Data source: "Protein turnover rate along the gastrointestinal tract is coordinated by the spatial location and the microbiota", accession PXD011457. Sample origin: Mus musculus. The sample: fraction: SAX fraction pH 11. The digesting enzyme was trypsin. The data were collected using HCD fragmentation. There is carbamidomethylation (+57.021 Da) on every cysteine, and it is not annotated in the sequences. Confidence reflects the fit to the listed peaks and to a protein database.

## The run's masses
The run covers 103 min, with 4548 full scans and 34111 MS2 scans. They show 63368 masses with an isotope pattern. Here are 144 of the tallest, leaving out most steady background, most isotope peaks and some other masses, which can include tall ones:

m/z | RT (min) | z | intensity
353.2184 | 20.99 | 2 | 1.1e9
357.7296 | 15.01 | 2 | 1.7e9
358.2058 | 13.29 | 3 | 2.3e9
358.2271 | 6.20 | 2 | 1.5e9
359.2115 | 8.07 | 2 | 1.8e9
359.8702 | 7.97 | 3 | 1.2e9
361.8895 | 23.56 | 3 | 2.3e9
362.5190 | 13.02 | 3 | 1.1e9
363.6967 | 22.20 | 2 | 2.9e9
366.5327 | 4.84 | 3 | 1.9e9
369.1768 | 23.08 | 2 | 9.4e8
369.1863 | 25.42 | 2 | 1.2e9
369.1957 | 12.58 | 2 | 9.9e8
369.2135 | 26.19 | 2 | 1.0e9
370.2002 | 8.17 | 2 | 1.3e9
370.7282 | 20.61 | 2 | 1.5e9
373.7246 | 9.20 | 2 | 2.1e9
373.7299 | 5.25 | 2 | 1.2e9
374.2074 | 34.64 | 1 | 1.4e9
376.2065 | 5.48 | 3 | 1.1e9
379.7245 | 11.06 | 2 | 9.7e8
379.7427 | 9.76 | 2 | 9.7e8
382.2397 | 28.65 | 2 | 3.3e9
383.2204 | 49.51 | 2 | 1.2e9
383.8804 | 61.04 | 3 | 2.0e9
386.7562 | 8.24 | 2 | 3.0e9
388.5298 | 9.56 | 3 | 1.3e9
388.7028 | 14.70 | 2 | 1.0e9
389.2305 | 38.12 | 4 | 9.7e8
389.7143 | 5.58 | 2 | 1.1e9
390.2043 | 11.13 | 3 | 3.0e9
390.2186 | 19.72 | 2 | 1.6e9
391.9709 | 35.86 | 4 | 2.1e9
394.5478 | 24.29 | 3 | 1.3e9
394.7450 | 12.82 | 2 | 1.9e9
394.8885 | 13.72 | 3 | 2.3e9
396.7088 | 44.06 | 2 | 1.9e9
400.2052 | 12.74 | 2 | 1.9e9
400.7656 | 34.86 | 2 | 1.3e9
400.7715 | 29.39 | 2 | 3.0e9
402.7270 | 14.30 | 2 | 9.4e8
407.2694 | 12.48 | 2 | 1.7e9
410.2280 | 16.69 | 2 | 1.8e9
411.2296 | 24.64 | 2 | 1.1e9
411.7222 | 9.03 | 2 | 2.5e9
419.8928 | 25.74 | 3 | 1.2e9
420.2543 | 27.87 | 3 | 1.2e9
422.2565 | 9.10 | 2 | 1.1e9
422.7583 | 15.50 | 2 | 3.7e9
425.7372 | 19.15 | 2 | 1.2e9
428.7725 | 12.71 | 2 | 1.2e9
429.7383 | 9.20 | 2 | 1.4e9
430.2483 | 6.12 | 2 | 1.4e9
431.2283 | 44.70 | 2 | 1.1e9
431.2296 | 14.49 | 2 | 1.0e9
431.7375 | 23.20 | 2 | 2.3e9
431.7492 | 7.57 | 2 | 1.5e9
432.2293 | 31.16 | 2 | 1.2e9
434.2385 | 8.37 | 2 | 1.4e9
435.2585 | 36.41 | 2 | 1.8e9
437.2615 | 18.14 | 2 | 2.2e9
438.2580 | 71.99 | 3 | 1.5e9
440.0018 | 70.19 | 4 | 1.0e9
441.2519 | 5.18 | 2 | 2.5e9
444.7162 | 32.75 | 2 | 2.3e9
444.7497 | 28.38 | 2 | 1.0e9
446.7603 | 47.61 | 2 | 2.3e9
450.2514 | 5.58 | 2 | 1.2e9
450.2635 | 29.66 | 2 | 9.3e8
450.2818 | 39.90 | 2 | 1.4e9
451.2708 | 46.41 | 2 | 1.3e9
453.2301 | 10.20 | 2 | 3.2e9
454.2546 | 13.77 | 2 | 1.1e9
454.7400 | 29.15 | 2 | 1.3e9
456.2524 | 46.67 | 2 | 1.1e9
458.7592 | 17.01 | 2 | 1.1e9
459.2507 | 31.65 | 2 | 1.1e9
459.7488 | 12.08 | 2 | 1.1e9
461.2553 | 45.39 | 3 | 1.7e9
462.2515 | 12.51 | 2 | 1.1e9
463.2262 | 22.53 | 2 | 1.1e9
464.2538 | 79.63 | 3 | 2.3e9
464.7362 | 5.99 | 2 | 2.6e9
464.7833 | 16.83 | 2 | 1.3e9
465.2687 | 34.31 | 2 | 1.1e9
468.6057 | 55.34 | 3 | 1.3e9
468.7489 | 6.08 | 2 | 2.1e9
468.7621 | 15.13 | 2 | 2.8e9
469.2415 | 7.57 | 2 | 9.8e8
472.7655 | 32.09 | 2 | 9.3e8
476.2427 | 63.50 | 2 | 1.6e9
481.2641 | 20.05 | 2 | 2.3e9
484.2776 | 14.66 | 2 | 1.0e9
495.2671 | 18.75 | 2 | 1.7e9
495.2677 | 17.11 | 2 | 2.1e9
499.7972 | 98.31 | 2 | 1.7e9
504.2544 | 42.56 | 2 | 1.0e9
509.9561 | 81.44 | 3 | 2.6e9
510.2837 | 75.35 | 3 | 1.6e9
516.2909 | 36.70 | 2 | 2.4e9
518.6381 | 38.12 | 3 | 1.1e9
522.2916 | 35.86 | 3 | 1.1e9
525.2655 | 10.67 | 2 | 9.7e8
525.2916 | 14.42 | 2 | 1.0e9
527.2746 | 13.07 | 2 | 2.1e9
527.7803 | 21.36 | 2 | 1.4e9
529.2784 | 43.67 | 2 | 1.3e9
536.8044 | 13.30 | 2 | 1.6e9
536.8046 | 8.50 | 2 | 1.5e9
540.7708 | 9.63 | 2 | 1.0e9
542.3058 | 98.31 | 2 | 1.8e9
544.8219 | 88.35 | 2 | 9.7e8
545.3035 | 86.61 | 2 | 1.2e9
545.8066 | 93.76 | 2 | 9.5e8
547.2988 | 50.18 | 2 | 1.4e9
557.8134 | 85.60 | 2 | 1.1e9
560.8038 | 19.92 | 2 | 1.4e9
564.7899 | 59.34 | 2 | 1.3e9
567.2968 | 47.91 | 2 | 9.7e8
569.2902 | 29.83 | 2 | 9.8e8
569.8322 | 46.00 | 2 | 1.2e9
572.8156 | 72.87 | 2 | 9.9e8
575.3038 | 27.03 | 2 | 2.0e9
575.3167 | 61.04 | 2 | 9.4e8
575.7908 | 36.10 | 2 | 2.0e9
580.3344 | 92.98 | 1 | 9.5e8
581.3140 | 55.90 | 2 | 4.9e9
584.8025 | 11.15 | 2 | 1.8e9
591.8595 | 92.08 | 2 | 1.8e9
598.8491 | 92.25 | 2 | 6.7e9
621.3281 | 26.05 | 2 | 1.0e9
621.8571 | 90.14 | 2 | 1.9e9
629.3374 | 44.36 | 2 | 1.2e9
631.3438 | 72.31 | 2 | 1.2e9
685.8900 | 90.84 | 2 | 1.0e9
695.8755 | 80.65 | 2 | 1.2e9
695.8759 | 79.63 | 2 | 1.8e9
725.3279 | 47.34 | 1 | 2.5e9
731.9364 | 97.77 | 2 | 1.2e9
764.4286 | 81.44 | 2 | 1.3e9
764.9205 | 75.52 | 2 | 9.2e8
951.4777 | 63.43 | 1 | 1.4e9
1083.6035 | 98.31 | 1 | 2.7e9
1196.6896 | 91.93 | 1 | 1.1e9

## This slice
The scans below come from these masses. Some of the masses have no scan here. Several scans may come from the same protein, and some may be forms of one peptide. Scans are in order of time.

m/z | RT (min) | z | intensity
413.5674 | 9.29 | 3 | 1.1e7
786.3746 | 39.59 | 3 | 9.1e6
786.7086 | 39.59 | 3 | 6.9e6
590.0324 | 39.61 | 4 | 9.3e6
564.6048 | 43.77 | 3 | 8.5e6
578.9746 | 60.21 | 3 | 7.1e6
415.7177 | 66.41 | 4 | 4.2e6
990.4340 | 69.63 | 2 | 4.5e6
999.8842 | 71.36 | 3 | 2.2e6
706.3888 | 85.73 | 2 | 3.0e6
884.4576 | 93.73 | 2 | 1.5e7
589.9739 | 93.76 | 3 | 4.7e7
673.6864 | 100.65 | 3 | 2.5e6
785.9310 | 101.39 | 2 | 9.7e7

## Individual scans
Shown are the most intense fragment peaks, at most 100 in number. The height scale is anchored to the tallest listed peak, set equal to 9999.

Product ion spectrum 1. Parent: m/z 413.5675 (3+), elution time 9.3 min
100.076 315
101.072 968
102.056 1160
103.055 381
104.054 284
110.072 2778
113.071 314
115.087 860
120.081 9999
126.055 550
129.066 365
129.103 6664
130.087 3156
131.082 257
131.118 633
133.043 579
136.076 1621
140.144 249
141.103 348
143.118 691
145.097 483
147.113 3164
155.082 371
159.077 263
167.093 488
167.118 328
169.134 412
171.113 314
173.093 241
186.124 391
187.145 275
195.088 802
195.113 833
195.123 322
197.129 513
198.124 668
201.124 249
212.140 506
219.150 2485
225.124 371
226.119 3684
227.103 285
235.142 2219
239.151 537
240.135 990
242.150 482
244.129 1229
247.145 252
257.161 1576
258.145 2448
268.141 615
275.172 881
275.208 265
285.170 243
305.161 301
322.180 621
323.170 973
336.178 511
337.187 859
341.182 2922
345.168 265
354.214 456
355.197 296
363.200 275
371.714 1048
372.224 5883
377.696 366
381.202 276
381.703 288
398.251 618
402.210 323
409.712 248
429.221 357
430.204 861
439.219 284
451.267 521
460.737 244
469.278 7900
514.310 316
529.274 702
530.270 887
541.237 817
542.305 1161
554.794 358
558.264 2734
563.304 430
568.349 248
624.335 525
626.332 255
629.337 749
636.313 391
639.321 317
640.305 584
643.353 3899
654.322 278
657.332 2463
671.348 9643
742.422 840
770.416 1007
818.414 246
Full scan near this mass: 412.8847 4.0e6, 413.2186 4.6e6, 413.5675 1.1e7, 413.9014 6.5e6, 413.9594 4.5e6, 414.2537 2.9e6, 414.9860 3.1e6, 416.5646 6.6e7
Peak identities: 147.113 y1; 275.172 y2; 372.224 y3; 469.278 y4; 235.142 y4^2; 568.349 y5; 563.304 y10^2; 242.150 b2; 398.251 b3; 542.305 b5; 671.348 b6; 336.178 b6^2; 770.416 b7; 129.103 y1-H2O; 130.087 y1-NH3; 257.161 y2-H2O; 258.145 y2-NH3; 354.214 y3-H2O; 355.197 y3-NH3; 451.267 y4-H2O; 554.794 y10-NH3^2; 225.124 b2-NH3; 654.322 b6-NH3; 514.310 a5; 643.353 a6; 742.422 a7; 323.170 internal PPQ; 429.221 internal QRSG; 430.204 internal RSGE; 101.072 imm(Q); 102.056 imm(E)
Putative peptide: LQRSGEVPPQK
Match probability: 0.99

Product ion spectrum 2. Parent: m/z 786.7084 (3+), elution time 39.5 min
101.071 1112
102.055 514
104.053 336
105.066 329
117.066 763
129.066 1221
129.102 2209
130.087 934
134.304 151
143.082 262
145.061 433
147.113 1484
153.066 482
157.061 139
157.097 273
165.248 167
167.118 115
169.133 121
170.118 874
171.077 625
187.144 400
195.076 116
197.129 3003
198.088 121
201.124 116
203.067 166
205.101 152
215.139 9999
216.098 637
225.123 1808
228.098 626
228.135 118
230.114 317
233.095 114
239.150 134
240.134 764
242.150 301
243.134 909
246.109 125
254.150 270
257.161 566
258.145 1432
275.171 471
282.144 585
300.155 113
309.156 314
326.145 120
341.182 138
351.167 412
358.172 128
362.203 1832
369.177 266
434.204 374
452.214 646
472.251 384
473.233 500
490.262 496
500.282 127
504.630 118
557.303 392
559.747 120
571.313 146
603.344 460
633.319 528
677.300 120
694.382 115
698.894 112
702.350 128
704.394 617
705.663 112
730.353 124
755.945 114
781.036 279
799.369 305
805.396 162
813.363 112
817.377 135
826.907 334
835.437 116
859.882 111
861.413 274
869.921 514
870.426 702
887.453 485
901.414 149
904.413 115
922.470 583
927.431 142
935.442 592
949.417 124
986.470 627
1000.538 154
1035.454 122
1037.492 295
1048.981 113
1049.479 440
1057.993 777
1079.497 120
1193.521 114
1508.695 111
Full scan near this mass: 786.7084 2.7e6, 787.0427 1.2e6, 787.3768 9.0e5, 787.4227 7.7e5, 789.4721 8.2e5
Peak identities: 147.113 y1; 275.171 y2; 362.203 y3; 490.262 y4; 603.344 y5; 704.394 y6; 835.437 y7; 922.470 y8; 1037.492 y9; 869.921 y16^2; 935.442 y17^2; 1057.993 y20^2; 705.663 y20^3; 243.134 b2; 300.155 b3; 129.102 y1-H2O; 130.087 y1-NH3; 257.161 y2-H2O; 258.145 y2-NH3; 472.251 y4-H2O; 473.233 y4-NH3; 861.413 y16-NH3^2; 1048.981 y20-H2O^2; 1049.479 y20-NH3^2; 225.123 b2-H2O; 282.144 b3-H2O; 369.177 b4-H2O; 901.414 b9-H2O; 102.055 a1; 215.139 a2; 117.066 internal GS-CO; 145.061 internal GS; 198.088 internal QS-H2O; 203.067 internal DS; 205.101 internal TM-CO; 216.098 internal QS; 228.098 internal GST-H2O; 233.095 internal TM; 242.150 internal LQ; 246.109 internal GST; 101.071 imm(Q); 104.053 imm(M); 870.426 y16^2 isotope
Putative peptide: EIGSTMSGRKGTDDSMTLQSQK with an M+1 precursor
Match probability: 0.99

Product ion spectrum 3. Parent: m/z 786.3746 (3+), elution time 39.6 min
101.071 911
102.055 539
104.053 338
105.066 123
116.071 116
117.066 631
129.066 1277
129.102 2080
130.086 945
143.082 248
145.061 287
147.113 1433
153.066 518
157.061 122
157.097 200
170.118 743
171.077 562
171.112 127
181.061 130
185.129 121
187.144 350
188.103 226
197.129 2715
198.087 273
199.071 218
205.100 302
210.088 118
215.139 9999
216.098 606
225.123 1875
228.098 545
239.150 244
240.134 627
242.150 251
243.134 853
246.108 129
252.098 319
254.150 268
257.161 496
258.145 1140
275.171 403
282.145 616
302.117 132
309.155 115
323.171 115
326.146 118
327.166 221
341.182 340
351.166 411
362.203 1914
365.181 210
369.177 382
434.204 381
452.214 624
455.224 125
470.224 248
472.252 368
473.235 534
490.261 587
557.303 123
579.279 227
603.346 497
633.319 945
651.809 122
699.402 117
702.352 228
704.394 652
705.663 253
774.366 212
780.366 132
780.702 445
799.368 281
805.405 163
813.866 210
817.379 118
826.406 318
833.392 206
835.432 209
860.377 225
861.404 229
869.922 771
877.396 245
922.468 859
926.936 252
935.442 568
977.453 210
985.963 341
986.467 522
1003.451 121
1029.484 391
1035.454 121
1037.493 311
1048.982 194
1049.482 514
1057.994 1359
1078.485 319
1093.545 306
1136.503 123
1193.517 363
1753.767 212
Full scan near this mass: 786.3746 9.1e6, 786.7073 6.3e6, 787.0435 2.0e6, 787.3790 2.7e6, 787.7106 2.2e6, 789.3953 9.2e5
Peak identities: 147.113 y1; 275.171 y2; 362.203 y3; 490.261 y4; 603.346 y5; 704.394 y6; 835.432 y7; 922.468 y8; 1037.493 y9; 826.406 y15^2; 869.922 y16^2; 935.442 y17^2; 985.963 y18^2; 1029.484 y19^2; 1057.994 y20^2; 705.663 y20^3; 243.134 b2; 129.102 y1-H2O; 130.086 y1-NH3; 257.161 y2-H2O; 258.145 y2-NH3; 472.252 y4-H2O; 473.235 y4-NH3; 861.404 y16-NH3^2; 926.936 y17-NH3^2; 977.453 y18-NH3^2; 1048.982 y20-H2O^2; 1049.482 y20-NH3^2; 225.123 b2-H2O; 282.145 b3-H2O; 369.177 b4-H2O; 470.224 b5-H2O; 651.809 b13-H2O^2; 102.055 a1; 215.139 a2; 780.366 parent-H2O^3; 780.702 parent-NH3^3; 117.066 internal GS-CO; 145.061 internal GS; 171.112 internal IG; 188.103 internal QS-CO; 198.087 internal QS-H2O; 216.098 internal QS; 228.098 internal GST-H2O; 242.150 internal LQ; 246.108 internal GST; 101.071 imm(Q); 104.053 imm(M); 986.467 y18^2 isotope
Putative peptide: EIGSTMSGRKGTDDSMTLQSQK
Match probability: 0.99

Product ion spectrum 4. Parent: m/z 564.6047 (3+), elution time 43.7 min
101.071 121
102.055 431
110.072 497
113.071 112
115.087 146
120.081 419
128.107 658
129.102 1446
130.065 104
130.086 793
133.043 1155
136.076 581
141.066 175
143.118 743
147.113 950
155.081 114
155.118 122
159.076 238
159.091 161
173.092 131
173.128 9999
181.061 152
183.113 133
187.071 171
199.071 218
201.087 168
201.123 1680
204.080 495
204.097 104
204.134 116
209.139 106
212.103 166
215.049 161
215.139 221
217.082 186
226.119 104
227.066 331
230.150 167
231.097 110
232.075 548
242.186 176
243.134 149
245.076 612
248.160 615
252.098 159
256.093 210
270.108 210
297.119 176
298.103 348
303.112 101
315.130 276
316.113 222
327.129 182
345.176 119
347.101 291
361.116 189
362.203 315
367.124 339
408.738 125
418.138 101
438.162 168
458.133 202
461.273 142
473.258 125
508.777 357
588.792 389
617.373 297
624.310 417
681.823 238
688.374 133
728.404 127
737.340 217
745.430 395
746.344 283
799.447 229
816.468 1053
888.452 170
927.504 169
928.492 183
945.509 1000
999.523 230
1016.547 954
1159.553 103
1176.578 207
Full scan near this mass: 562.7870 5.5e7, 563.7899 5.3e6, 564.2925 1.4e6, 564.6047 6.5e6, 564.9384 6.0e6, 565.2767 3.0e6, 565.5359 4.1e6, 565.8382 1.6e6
Peak identities: 147.113 y1; 248.160 y2; 362.203 y3; 461.273 y4; 617.373 y5; 745.430 y6; 816.468 y7; 408.738 y7^2; 945.509 y8; 473.258 y8^2; 1016.547 y9; 508.777 y9^2; 1176.578 y10; 588.792 y10^2; 624.310 y11^2; 681.823 y12^2; 746.344 y13^2; 201.123 b2; 129.102 y1-H2O; 130.086 y1-NH3; 230.150 y2-H2O; 345.176 y3-NH3; 173.092 y3-NH3^2; 728.404 y6-NH3; 799.447 y7-NH3; 927.504 y8-H2O; 928.492 y8-NH3; 999.523 y9-NH3; 1159.553 y10-NH3; 737.340 y13-H2O^2; 183.113 b2-H2O; 173.128 a2; 159.076 internal DA-CO; 187.071 internal DA; 201.087 internal AE; 204.080 internal AC-CO; 215.139 internal LE-CO; 217.082 internal ED-CO; 227.066 internal ED-H2O; 232.075 internal AC; 243.134 internal LE; 245.076 internal ED; 298.103 internal EDA-H2O; 303.112 internal ACA; 316.113 internal EDA; 347.101 internal DAC; 361.116 internal CAE; 418.138 internal DACA; 101.071 imm(Q); 102.055 imm(E); 133.043 imm(C(cam))
Putative peptide: SLEDACAEAQRVNTK
Match probability: 0.99

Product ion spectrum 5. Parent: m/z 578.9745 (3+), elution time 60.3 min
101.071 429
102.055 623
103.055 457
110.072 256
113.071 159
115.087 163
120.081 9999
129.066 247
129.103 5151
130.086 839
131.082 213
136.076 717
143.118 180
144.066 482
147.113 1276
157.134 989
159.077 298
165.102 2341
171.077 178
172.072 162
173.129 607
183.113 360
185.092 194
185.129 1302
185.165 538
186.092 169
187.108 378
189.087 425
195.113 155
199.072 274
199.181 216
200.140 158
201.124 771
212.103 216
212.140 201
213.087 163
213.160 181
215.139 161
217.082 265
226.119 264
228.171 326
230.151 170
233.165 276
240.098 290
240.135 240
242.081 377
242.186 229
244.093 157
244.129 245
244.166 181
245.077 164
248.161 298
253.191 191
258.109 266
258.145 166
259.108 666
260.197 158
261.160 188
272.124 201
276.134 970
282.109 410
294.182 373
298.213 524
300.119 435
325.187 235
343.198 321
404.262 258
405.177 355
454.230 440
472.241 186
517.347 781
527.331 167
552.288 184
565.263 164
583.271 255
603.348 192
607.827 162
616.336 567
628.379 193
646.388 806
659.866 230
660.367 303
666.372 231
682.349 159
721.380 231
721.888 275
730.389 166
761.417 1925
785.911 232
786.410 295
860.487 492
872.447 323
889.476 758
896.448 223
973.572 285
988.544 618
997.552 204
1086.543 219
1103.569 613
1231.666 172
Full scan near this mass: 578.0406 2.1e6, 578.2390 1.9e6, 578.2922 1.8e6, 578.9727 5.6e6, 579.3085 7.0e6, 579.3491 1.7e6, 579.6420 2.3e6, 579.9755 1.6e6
Peak identities: 147.113 y1; 248.161 y2; 404.262 y3; 517.347 y4; 646.388 y5; 761.417 y6; 889.476 y7; 988.544 y8; 1103.569 y9; 552.288 y9^2; 1231.666 y10; 616.336 y10^2; 730.389 y12^2; 276.134 b2; 405.177 b3; 129.103 y1-H2O; 130.086 y1-NH3; 230.151 y2-H2O; 628.379 y5-H2O; 872.447 y7-NH3; 1086.543 y9-NH3; 607.827 y10-NH3^2; 721.380 y12-H2O^2; 259.108 b2-NH3; 217.082 internal DE-CO; 228.171 internal VK; 240.098 internal QE-H2O; 244.093 internal QD; 244.129 internal KD; 245.077 internal DE; 258.109 internal QE; 343.198 internal VKD; 472.241 internal EVKD; 101.071 imm(Q); 102.055 imm(E); 120.081 imm(F); 721.888 y12-H2O^2 isotope
Putative peptide: FQEVKDVQDELRTK
Match probability: 0.99

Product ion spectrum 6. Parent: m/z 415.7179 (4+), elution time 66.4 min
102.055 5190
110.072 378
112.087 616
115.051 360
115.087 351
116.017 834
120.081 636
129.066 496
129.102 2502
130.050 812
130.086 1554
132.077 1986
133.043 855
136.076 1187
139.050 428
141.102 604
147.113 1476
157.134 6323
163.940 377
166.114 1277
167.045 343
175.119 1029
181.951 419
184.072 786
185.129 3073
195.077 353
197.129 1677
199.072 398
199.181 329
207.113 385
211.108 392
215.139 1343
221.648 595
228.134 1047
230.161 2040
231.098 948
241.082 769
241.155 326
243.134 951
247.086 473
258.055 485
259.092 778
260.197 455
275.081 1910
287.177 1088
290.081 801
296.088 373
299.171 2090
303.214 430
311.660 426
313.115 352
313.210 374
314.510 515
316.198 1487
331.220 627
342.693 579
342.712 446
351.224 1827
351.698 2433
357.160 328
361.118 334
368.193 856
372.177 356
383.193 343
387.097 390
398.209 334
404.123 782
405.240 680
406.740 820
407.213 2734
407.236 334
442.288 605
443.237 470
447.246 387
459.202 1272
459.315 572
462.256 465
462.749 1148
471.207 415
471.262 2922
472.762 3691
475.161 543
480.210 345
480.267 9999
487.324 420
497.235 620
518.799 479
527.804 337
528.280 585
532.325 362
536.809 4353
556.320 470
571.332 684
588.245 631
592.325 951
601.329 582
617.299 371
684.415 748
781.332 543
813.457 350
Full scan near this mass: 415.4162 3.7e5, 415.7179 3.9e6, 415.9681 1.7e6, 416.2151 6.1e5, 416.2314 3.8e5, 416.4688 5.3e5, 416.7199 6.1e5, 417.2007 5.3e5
Peak identities: 147.113 y1; 303.214 y2; 459.315 y3; 230.161 y3^2; 351.224 y5^2; 480.267 y7^2; 536.809 y8^2; 601.329 y9^2; 185.129 b2; 299.171 b3; 459.202 b4; 588.245 b5; 129.102 y1-H2O; 130.086 y1-NH3; 442.288 y3-NH3; 221.648 y3-NH3^2; 571.332 y4-NH3; 684.415 y5-NH3; 342.712 y5-NH3^2; 813.457 y6-NH3; 406.740 y6-H2O^2; 407.236 y6-NH3^2; 471.262 y7-H2O^2; 527.804 y8-H2O^2; 592.325 y9-H2O^2; 157.134 a2; 215.139 internal EI-CO; 228.134 internal LN; 231.098 internal EE-CO; 241.082 internal EE-H2O; 243.134 internal EI; 247.086 internal NC-CO; 259.092 internal EE; 275.081 internal NC; 290.081 internal CE; 313.210 internal RR; 372.177 internal EIE; 404.123 internal NCE; 528.280 internal ELER; 102.055 imm(E); 112.087 imm(R-NH3); 133.043 imm(C(cam))
Putative peptide: ALNCEIEELERRK
Match probability: 0.99

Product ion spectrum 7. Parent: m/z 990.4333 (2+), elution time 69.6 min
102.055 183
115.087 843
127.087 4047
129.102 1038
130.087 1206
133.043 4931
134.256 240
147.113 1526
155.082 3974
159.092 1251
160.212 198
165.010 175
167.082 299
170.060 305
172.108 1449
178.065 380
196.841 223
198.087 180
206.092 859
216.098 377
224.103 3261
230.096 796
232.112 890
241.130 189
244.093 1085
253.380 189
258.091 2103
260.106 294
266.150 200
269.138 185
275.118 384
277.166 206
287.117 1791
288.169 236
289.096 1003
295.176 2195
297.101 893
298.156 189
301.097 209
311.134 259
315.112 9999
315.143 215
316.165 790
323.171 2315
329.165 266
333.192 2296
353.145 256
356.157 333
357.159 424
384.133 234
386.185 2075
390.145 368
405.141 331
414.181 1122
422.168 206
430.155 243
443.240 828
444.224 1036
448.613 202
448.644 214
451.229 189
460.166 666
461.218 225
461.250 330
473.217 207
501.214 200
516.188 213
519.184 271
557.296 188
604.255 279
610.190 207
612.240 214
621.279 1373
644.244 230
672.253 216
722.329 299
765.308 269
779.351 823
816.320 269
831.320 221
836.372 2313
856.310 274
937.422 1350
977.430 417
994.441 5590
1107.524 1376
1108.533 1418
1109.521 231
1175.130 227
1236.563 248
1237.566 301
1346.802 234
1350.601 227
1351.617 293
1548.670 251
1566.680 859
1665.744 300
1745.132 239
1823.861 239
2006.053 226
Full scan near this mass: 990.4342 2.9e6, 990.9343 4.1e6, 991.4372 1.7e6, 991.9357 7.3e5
Peak identities: 147.113 y1; 333.192 y2; 461.250 y3; 621.279 y4; 722.329 y5; 779.351 y6; 836.372 y7; 937.422 y8; 994.441 y9; 1107.524 y10; 1236.563 y11; 1350.601 y12; 1566.680 y14; 1665.744 y15; 155.082 b2; 315.112 b3; 414.181 b4; 501.214 b5; 129.102 y1-H2O; 130.087 y1-NH3; 316.165 y2-NH3; 443.240 y3-H2O; 444.224 y3-NH3; 604.255 y4-NH3; 1548.670 y14-H2O; 297.101 b3-H2O; 612.240 b6-H2O; 856.310 b8-NH3; 127.087 a2; 287.117 a3; 386.185 a4; 473.217 a5; 198.087 internal GTG-H2O; 216.098 internal GTG; 230.096 internal PC-CO; 232.112 internal CV-CO; 244.093 internal EN; 258.091 internal PC; 260.106 internal CV; 289.096 internal CQ; 315.143 internal QW; 357.159 internal PCV; 390.145 internal TCQ; 460.166 internal SENE; 102.055 imm(E); 133.043 imm(C(cam)); 159.092 imm(W); 1108.533 y10 isotope; 1237.566 y11 isotope
Putative peptide: GPCVSENEIGTGGTCQWK
Match probability: 0.99

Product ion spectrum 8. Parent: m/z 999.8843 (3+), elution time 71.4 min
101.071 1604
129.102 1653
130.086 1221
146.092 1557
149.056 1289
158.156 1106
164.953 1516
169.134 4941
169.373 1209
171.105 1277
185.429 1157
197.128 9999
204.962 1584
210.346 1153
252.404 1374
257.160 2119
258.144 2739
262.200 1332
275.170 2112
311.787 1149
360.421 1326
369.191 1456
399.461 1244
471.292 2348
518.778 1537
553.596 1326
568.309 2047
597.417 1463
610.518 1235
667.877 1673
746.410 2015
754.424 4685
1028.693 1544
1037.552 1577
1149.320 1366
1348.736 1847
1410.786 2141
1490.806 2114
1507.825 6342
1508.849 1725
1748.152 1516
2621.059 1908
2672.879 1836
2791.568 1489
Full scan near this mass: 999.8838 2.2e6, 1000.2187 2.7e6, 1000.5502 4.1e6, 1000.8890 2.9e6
Peak identities: 275.170 y2; 471.292 y4; 1410.786 y12; 1507.825 y13; 754.424 y13^2; 197.128 b2; 568.309 b11^2; 1490.806 b14; 129.102 y1-H2O; 130.086 y1-NH3; 257.160 y2-H2O; 258.144 y2-NH3; 169.134 a2; 101.071 imm(Q)
Putative peptide: VPVTQATRGPQVQQPPPSNRFLQPVQK
Match probability: 0.60

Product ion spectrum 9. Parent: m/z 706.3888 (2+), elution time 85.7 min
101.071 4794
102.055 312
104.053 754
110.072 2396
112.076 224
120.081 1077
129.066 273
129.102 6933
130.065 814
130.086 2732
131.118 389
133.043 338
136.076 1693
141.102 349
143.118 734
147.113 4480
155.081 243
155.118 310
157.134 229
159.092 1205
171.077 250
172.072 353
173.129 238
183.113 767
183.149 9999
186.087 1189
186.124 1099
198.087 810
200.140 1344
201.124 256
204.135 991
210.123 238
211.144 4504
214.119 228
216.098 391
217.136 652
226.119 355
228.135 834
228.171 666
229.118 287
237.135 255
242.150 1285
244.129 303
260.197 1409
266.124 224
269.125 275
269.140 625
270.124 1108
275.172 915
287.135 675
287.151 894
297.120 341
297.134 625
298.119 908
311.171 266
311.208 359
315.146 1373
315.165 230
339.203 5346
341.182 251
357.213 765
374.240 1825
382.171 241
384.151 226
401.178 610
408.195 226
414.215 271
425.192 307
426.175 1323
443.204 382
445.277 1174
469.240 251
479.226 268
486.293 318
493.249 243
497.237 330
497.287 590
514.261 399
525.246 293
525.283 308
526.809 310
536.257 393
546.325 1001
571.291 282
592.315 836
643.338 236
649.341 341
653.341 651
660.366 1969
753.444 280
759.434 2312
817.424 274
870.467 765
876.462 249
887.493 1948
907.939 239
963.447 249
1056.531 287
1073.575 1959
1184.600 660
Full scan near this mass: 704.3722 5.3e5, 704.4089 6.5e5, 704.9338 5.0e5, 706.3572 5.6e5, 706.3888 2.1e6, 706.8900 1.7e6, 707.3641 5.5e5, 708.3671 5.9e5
Peak identities: 147.113 y1; 260.197 y2; 374.240 y3; 445.277 y4; 546.325 y5; 660.366 y6; 759.434 y7; 887.493 y8; 1073.575 y9; 211.144 b2; 339.203 b3; 525.283 b4; 653.341 b5; 129.102 y1-H2O; 130.086 y1-NH3; 357.213 y3-NH3; 643.338 y6-NH3; 870.467 y8-NH3; 1184.600 y10-NH3; 592.315 y10-H2O^2; 183.149 a2; 311.208 a3; 497.287 a4; 186.087 internal AN; 186.124 internal VN-CO; 198.087 internal NT-H2O; 200.140 internal QV-CO; 214.119 internal VN; 216.098 internal NT; 228.135 internal QV; 242.150 internal LQ; 269.125 internal NTA-H2O; 287.135 internal NTA; 287.151 internal QW-CO; 315.146 internal QW; 315.165 internal VNT; 401.178 internal NTAN; 414.215 internal WQV; 443.204 internal QWQ; 101.071 imm(Q); 159.092 imm(W)
Putative peptide: PLQWQVNTANIK
Match probability: 0.99

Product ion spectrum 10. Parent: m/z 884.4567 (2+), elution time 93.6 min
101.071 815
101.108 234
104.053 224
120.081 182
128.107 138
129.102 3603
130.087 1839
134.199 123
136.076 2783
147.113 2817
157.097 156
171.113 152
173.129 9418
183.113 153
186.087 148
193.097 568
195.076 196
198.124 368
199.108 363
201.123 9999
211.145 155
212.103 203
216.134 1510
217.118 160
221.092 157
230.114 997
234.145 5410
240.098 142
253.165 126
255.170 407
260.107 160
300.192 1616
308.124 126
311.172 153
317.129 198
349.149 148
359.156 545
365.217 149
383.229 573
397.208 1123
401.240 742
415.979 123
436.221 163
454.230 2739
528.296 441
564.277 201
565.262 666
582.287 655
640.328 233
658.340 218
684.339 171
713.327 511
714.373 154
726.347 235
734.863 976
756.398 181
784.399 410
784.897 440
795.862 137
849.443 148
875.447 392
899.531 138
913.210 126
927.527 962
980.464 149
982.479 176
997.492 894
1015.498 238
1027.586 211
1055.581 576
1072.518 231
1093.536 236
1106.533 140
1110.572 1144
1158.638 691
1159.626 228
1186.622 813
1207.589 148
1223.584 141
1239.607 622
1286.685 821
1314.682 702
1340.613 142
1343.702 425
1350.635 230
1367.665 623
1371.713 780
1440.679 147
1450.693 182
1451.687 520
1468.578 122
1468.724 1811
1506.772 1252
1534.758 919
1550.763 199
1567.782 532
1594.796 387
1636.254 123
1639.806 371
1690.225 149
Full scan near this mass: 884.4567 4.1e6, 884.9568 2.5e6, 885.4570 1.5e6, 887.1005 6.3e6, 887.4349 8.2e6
Peak identities: 147.113 y1; 234.145 y2; 397.208 y3; 454.230 y4; 582.287 y5; 713.327 y6; 997.492 y8; 1110.572 y9; 1239.607 y10; 1367.665 y11; 684.339 y11^2; 1468.724 y12; 734.863 y12^2; 1567.782 y13; 784.399 y13^2; 201.123 b2; 300.192 b3; 401.240 b4; 658.340 b6; 927.527 b8; 1055.581 b9; 528.296 b9^2; 1186.622 b10; 1314.682 b11; 1371.713 b12; 1534.758 b13; 129.102 y1-H2O; 130.087 y1-NH3; 216.134 y2-H2O; 217.118 y2-NH3; 436.221 y4-H2O; 564.277 y5-H2O; 565.262 y5-NH3; 980.464 y8-NH3; 1093.536 y9-NH3; 1350.635 y11-NH3; 1451.687 y12-NH3; 726.347 y12-NH3^2; 1550.763 y13-NH3; 183.113 b2-H2O; 383.229 b4-H2O; 640.328 b6-H2O; 173.129 a2; 899.531 a8; 1027.586 a9; 1286.685 a11; 1343.702 a12; 1506.772 a13; 875.447 parent-H2O^2; 186.087 internal QG; 193.097 internal GY-CO; 212.103 internal TQ-H2O; 221.092 internal GY; 230.114 internal TQ; 260.107 internal QM; 308.124 internal GYS; 317.129 internal MQG; 349.149 internal QGY; 359.156 internal TQE; 101.071 imm(Q); 101.108 imm(K); 104.053 imm(M); 136.076 imm(Y); 784.897 y13^2 isotope
Putative peptide: SLVTQELRQMQGYSK
Match probability: 0.99

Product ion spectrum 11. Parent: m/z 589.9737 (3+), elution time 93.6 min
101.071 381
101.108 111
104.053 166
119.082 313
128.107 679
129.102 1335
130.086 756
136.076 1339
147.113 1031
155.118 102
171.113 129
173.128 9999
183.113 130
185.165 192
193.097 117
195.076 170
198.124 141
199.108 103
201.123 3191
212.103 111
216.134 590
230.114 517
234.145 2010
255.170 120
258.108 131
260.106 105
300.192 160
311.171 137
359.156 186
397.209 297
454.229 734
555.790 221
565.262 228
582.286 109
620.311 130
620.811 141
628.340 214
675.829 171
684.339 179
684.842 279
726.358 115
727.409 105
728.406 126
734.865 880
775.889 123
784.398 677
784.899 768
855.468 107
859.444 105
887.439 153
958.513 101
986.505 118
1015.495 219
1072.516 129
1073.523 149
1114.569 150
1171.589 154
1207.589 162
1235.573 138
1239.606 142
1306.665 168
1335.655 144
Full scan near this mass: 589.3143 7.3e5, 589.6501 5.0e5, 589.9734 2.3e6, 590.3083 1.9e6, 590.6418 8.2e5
The same neutral mass as scan 10, in a different charge state and at about the same time. Shared peaks include that scan's y2, y3, y4, y5, y10, y11^2, y12^2 and y13^2.
Peak identities: 147.113 y1; 234.145 y2; 397.209 y3; 199.108 y3^2; 454.229 y4; 582.286 y5; 555.790 y9^2; 1239.606 y10; 620.311 y10^2; 684.339 y11^2; 734.865 y12^2; 784.398 y13^2; 201.123 b2; 300.192 b3; 129.102 y1-H2O; 130.086 y1-NH3; 216.134 y2-H2O; 565.262 y5-NH3; 675.829 y11-NH3^2; 726.358 y12-NH3^2; 775.889 y13-NH3^2; 183.113 b2-H2O; 173.128 a2; 212.103 internal TQ-H2O; 230.114 internal TQ; 258.108 internal QE; 260.106 internal QM; 359.156 internal TQE; 101.071 imm(Q); 101.108 imm(K); 104.053 imm(M); 136.076 imm(Y); 620.811 y10^2 isotope; 684.842 y11^2 isotope; 784.899 y13^2 isotope
Putative peptide: SLVTQELRQMQGYSK
Match probability: 0.99

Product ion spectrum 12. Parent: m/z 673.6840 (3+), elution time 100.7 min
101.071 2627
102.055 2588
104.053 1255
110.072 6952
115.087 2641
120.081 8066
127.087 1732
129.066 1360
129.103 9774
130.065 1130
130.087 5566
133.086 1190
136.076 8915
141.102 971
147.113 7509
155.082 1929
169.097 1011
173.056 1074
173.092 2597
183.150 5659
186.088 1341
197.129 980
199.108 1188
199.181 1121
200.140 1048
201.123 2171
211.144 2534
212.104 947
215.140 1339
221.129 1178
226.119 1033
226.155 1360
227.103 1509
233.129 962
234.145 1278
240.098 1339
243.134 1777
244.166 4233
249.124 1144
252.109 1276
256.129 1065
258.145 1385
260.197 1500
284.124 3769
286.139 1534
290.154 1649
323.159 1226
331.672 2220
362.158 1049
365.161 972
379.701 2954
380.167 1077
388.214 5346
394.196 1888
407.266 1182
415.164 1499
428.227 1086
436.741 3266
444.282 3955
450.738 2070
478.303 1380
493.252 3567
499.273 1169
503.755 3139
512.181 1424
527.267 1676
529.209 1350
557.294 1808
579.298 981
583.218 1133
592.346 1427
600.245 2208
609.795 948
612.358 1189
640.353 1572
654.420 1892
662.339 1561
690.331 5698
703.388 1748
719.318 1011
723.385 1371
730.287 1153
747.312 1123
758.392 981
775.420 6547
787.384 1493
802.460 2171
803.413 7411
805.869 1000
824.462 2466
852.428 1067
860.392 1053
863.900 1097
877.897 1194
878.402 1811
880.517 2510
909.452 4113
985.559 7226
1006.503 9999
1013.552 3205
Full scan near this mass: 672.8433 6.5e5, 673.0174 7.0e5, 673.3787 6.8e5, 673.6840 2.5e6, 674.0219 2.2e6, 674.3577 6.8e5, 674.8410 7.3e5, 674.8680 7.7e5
Peak identities: 147.113 y1; 260.197 y2; 407.266 y3; 478.303 y4; 592.346 y5; 723.385 y6; 852.428 y7; 909.452 y8; 1006.503 y9; 503.755 y9^2; 690.331 b6; 803.413 b7; 450.738 b8^2; 1013.552 b9; 129.103 y1-H2O; 130.087 y1-NH3; 662.339 a6; 775.420 a7; 985.559 a9; 284.124 internal PGE; 415.164 internal PGEM; 529.209 internal PGEMN; 600.245 internal PGEMNA; 101.071 imm(Q); 102.055 imm(E); 104.053 imm(M); 120.081 imm(F); 136.076 imm(Y)
Putative peptide: YGGRQQLPLPGEMNAFLK
Match probability: 0.90

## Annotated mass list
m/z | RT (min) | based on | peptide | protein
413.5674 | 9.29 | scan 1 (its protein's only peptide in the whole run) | LQRSGEVPPQK | Lin7c (rests on one peptide)
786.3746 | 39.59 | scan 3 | EIGSTMSGRKGTDDSMTLQSQK | Sap18
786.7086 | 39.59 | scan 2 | EIGSTMSGRKGTDDSMTLQSQK with an M+1 precursor | Sap18
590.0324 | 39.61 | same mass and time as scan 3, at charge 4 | EIGSTMSGRKGTDDSMTLQSQK | Sap18
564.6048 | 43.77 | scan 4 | SLEDACAEAQRVNTK | Smc2
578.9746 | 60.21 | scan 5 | FQEVKDVQDELRTK | Smc2
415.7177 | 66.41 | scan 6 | ALNCEIEELERRK | Smc2
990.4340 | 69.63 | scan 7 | GPCVSENEIGTGGTCQWK | Sec23a
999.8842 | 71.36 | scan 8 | VPVTQATRGPQVQQPPPSNRFLQPVQK (uncertain) | Sec23a, if the peptide is right
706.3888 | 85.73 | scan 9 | PLQWQVNTANIK | Myo15b
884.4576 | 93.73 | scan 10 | SLVTQELRQMQGYSK | Myo15b
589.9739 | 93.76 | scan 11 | SLVTQELRQMQGYSK | Myo15b
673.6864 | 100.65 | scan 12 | YGGRQQLPLPGEMNAFLK | Myo15b
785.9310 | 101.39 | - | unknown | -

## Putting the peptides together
- Scans 4, 5 and 6: 3 peptides of Structural maintenance of chromosomes protein 2 (Smc2, Q8CG48). These scans cover residues 276-288, 298-312 and 678-691 of its 1191 residues.
- Scans 9, 10, 11 and 12: 3 peptides of Myosin XVB (Myo15b, I7HPW8). These scans cover residues 2711-2728 and 2884-2910 of its 3033 residues.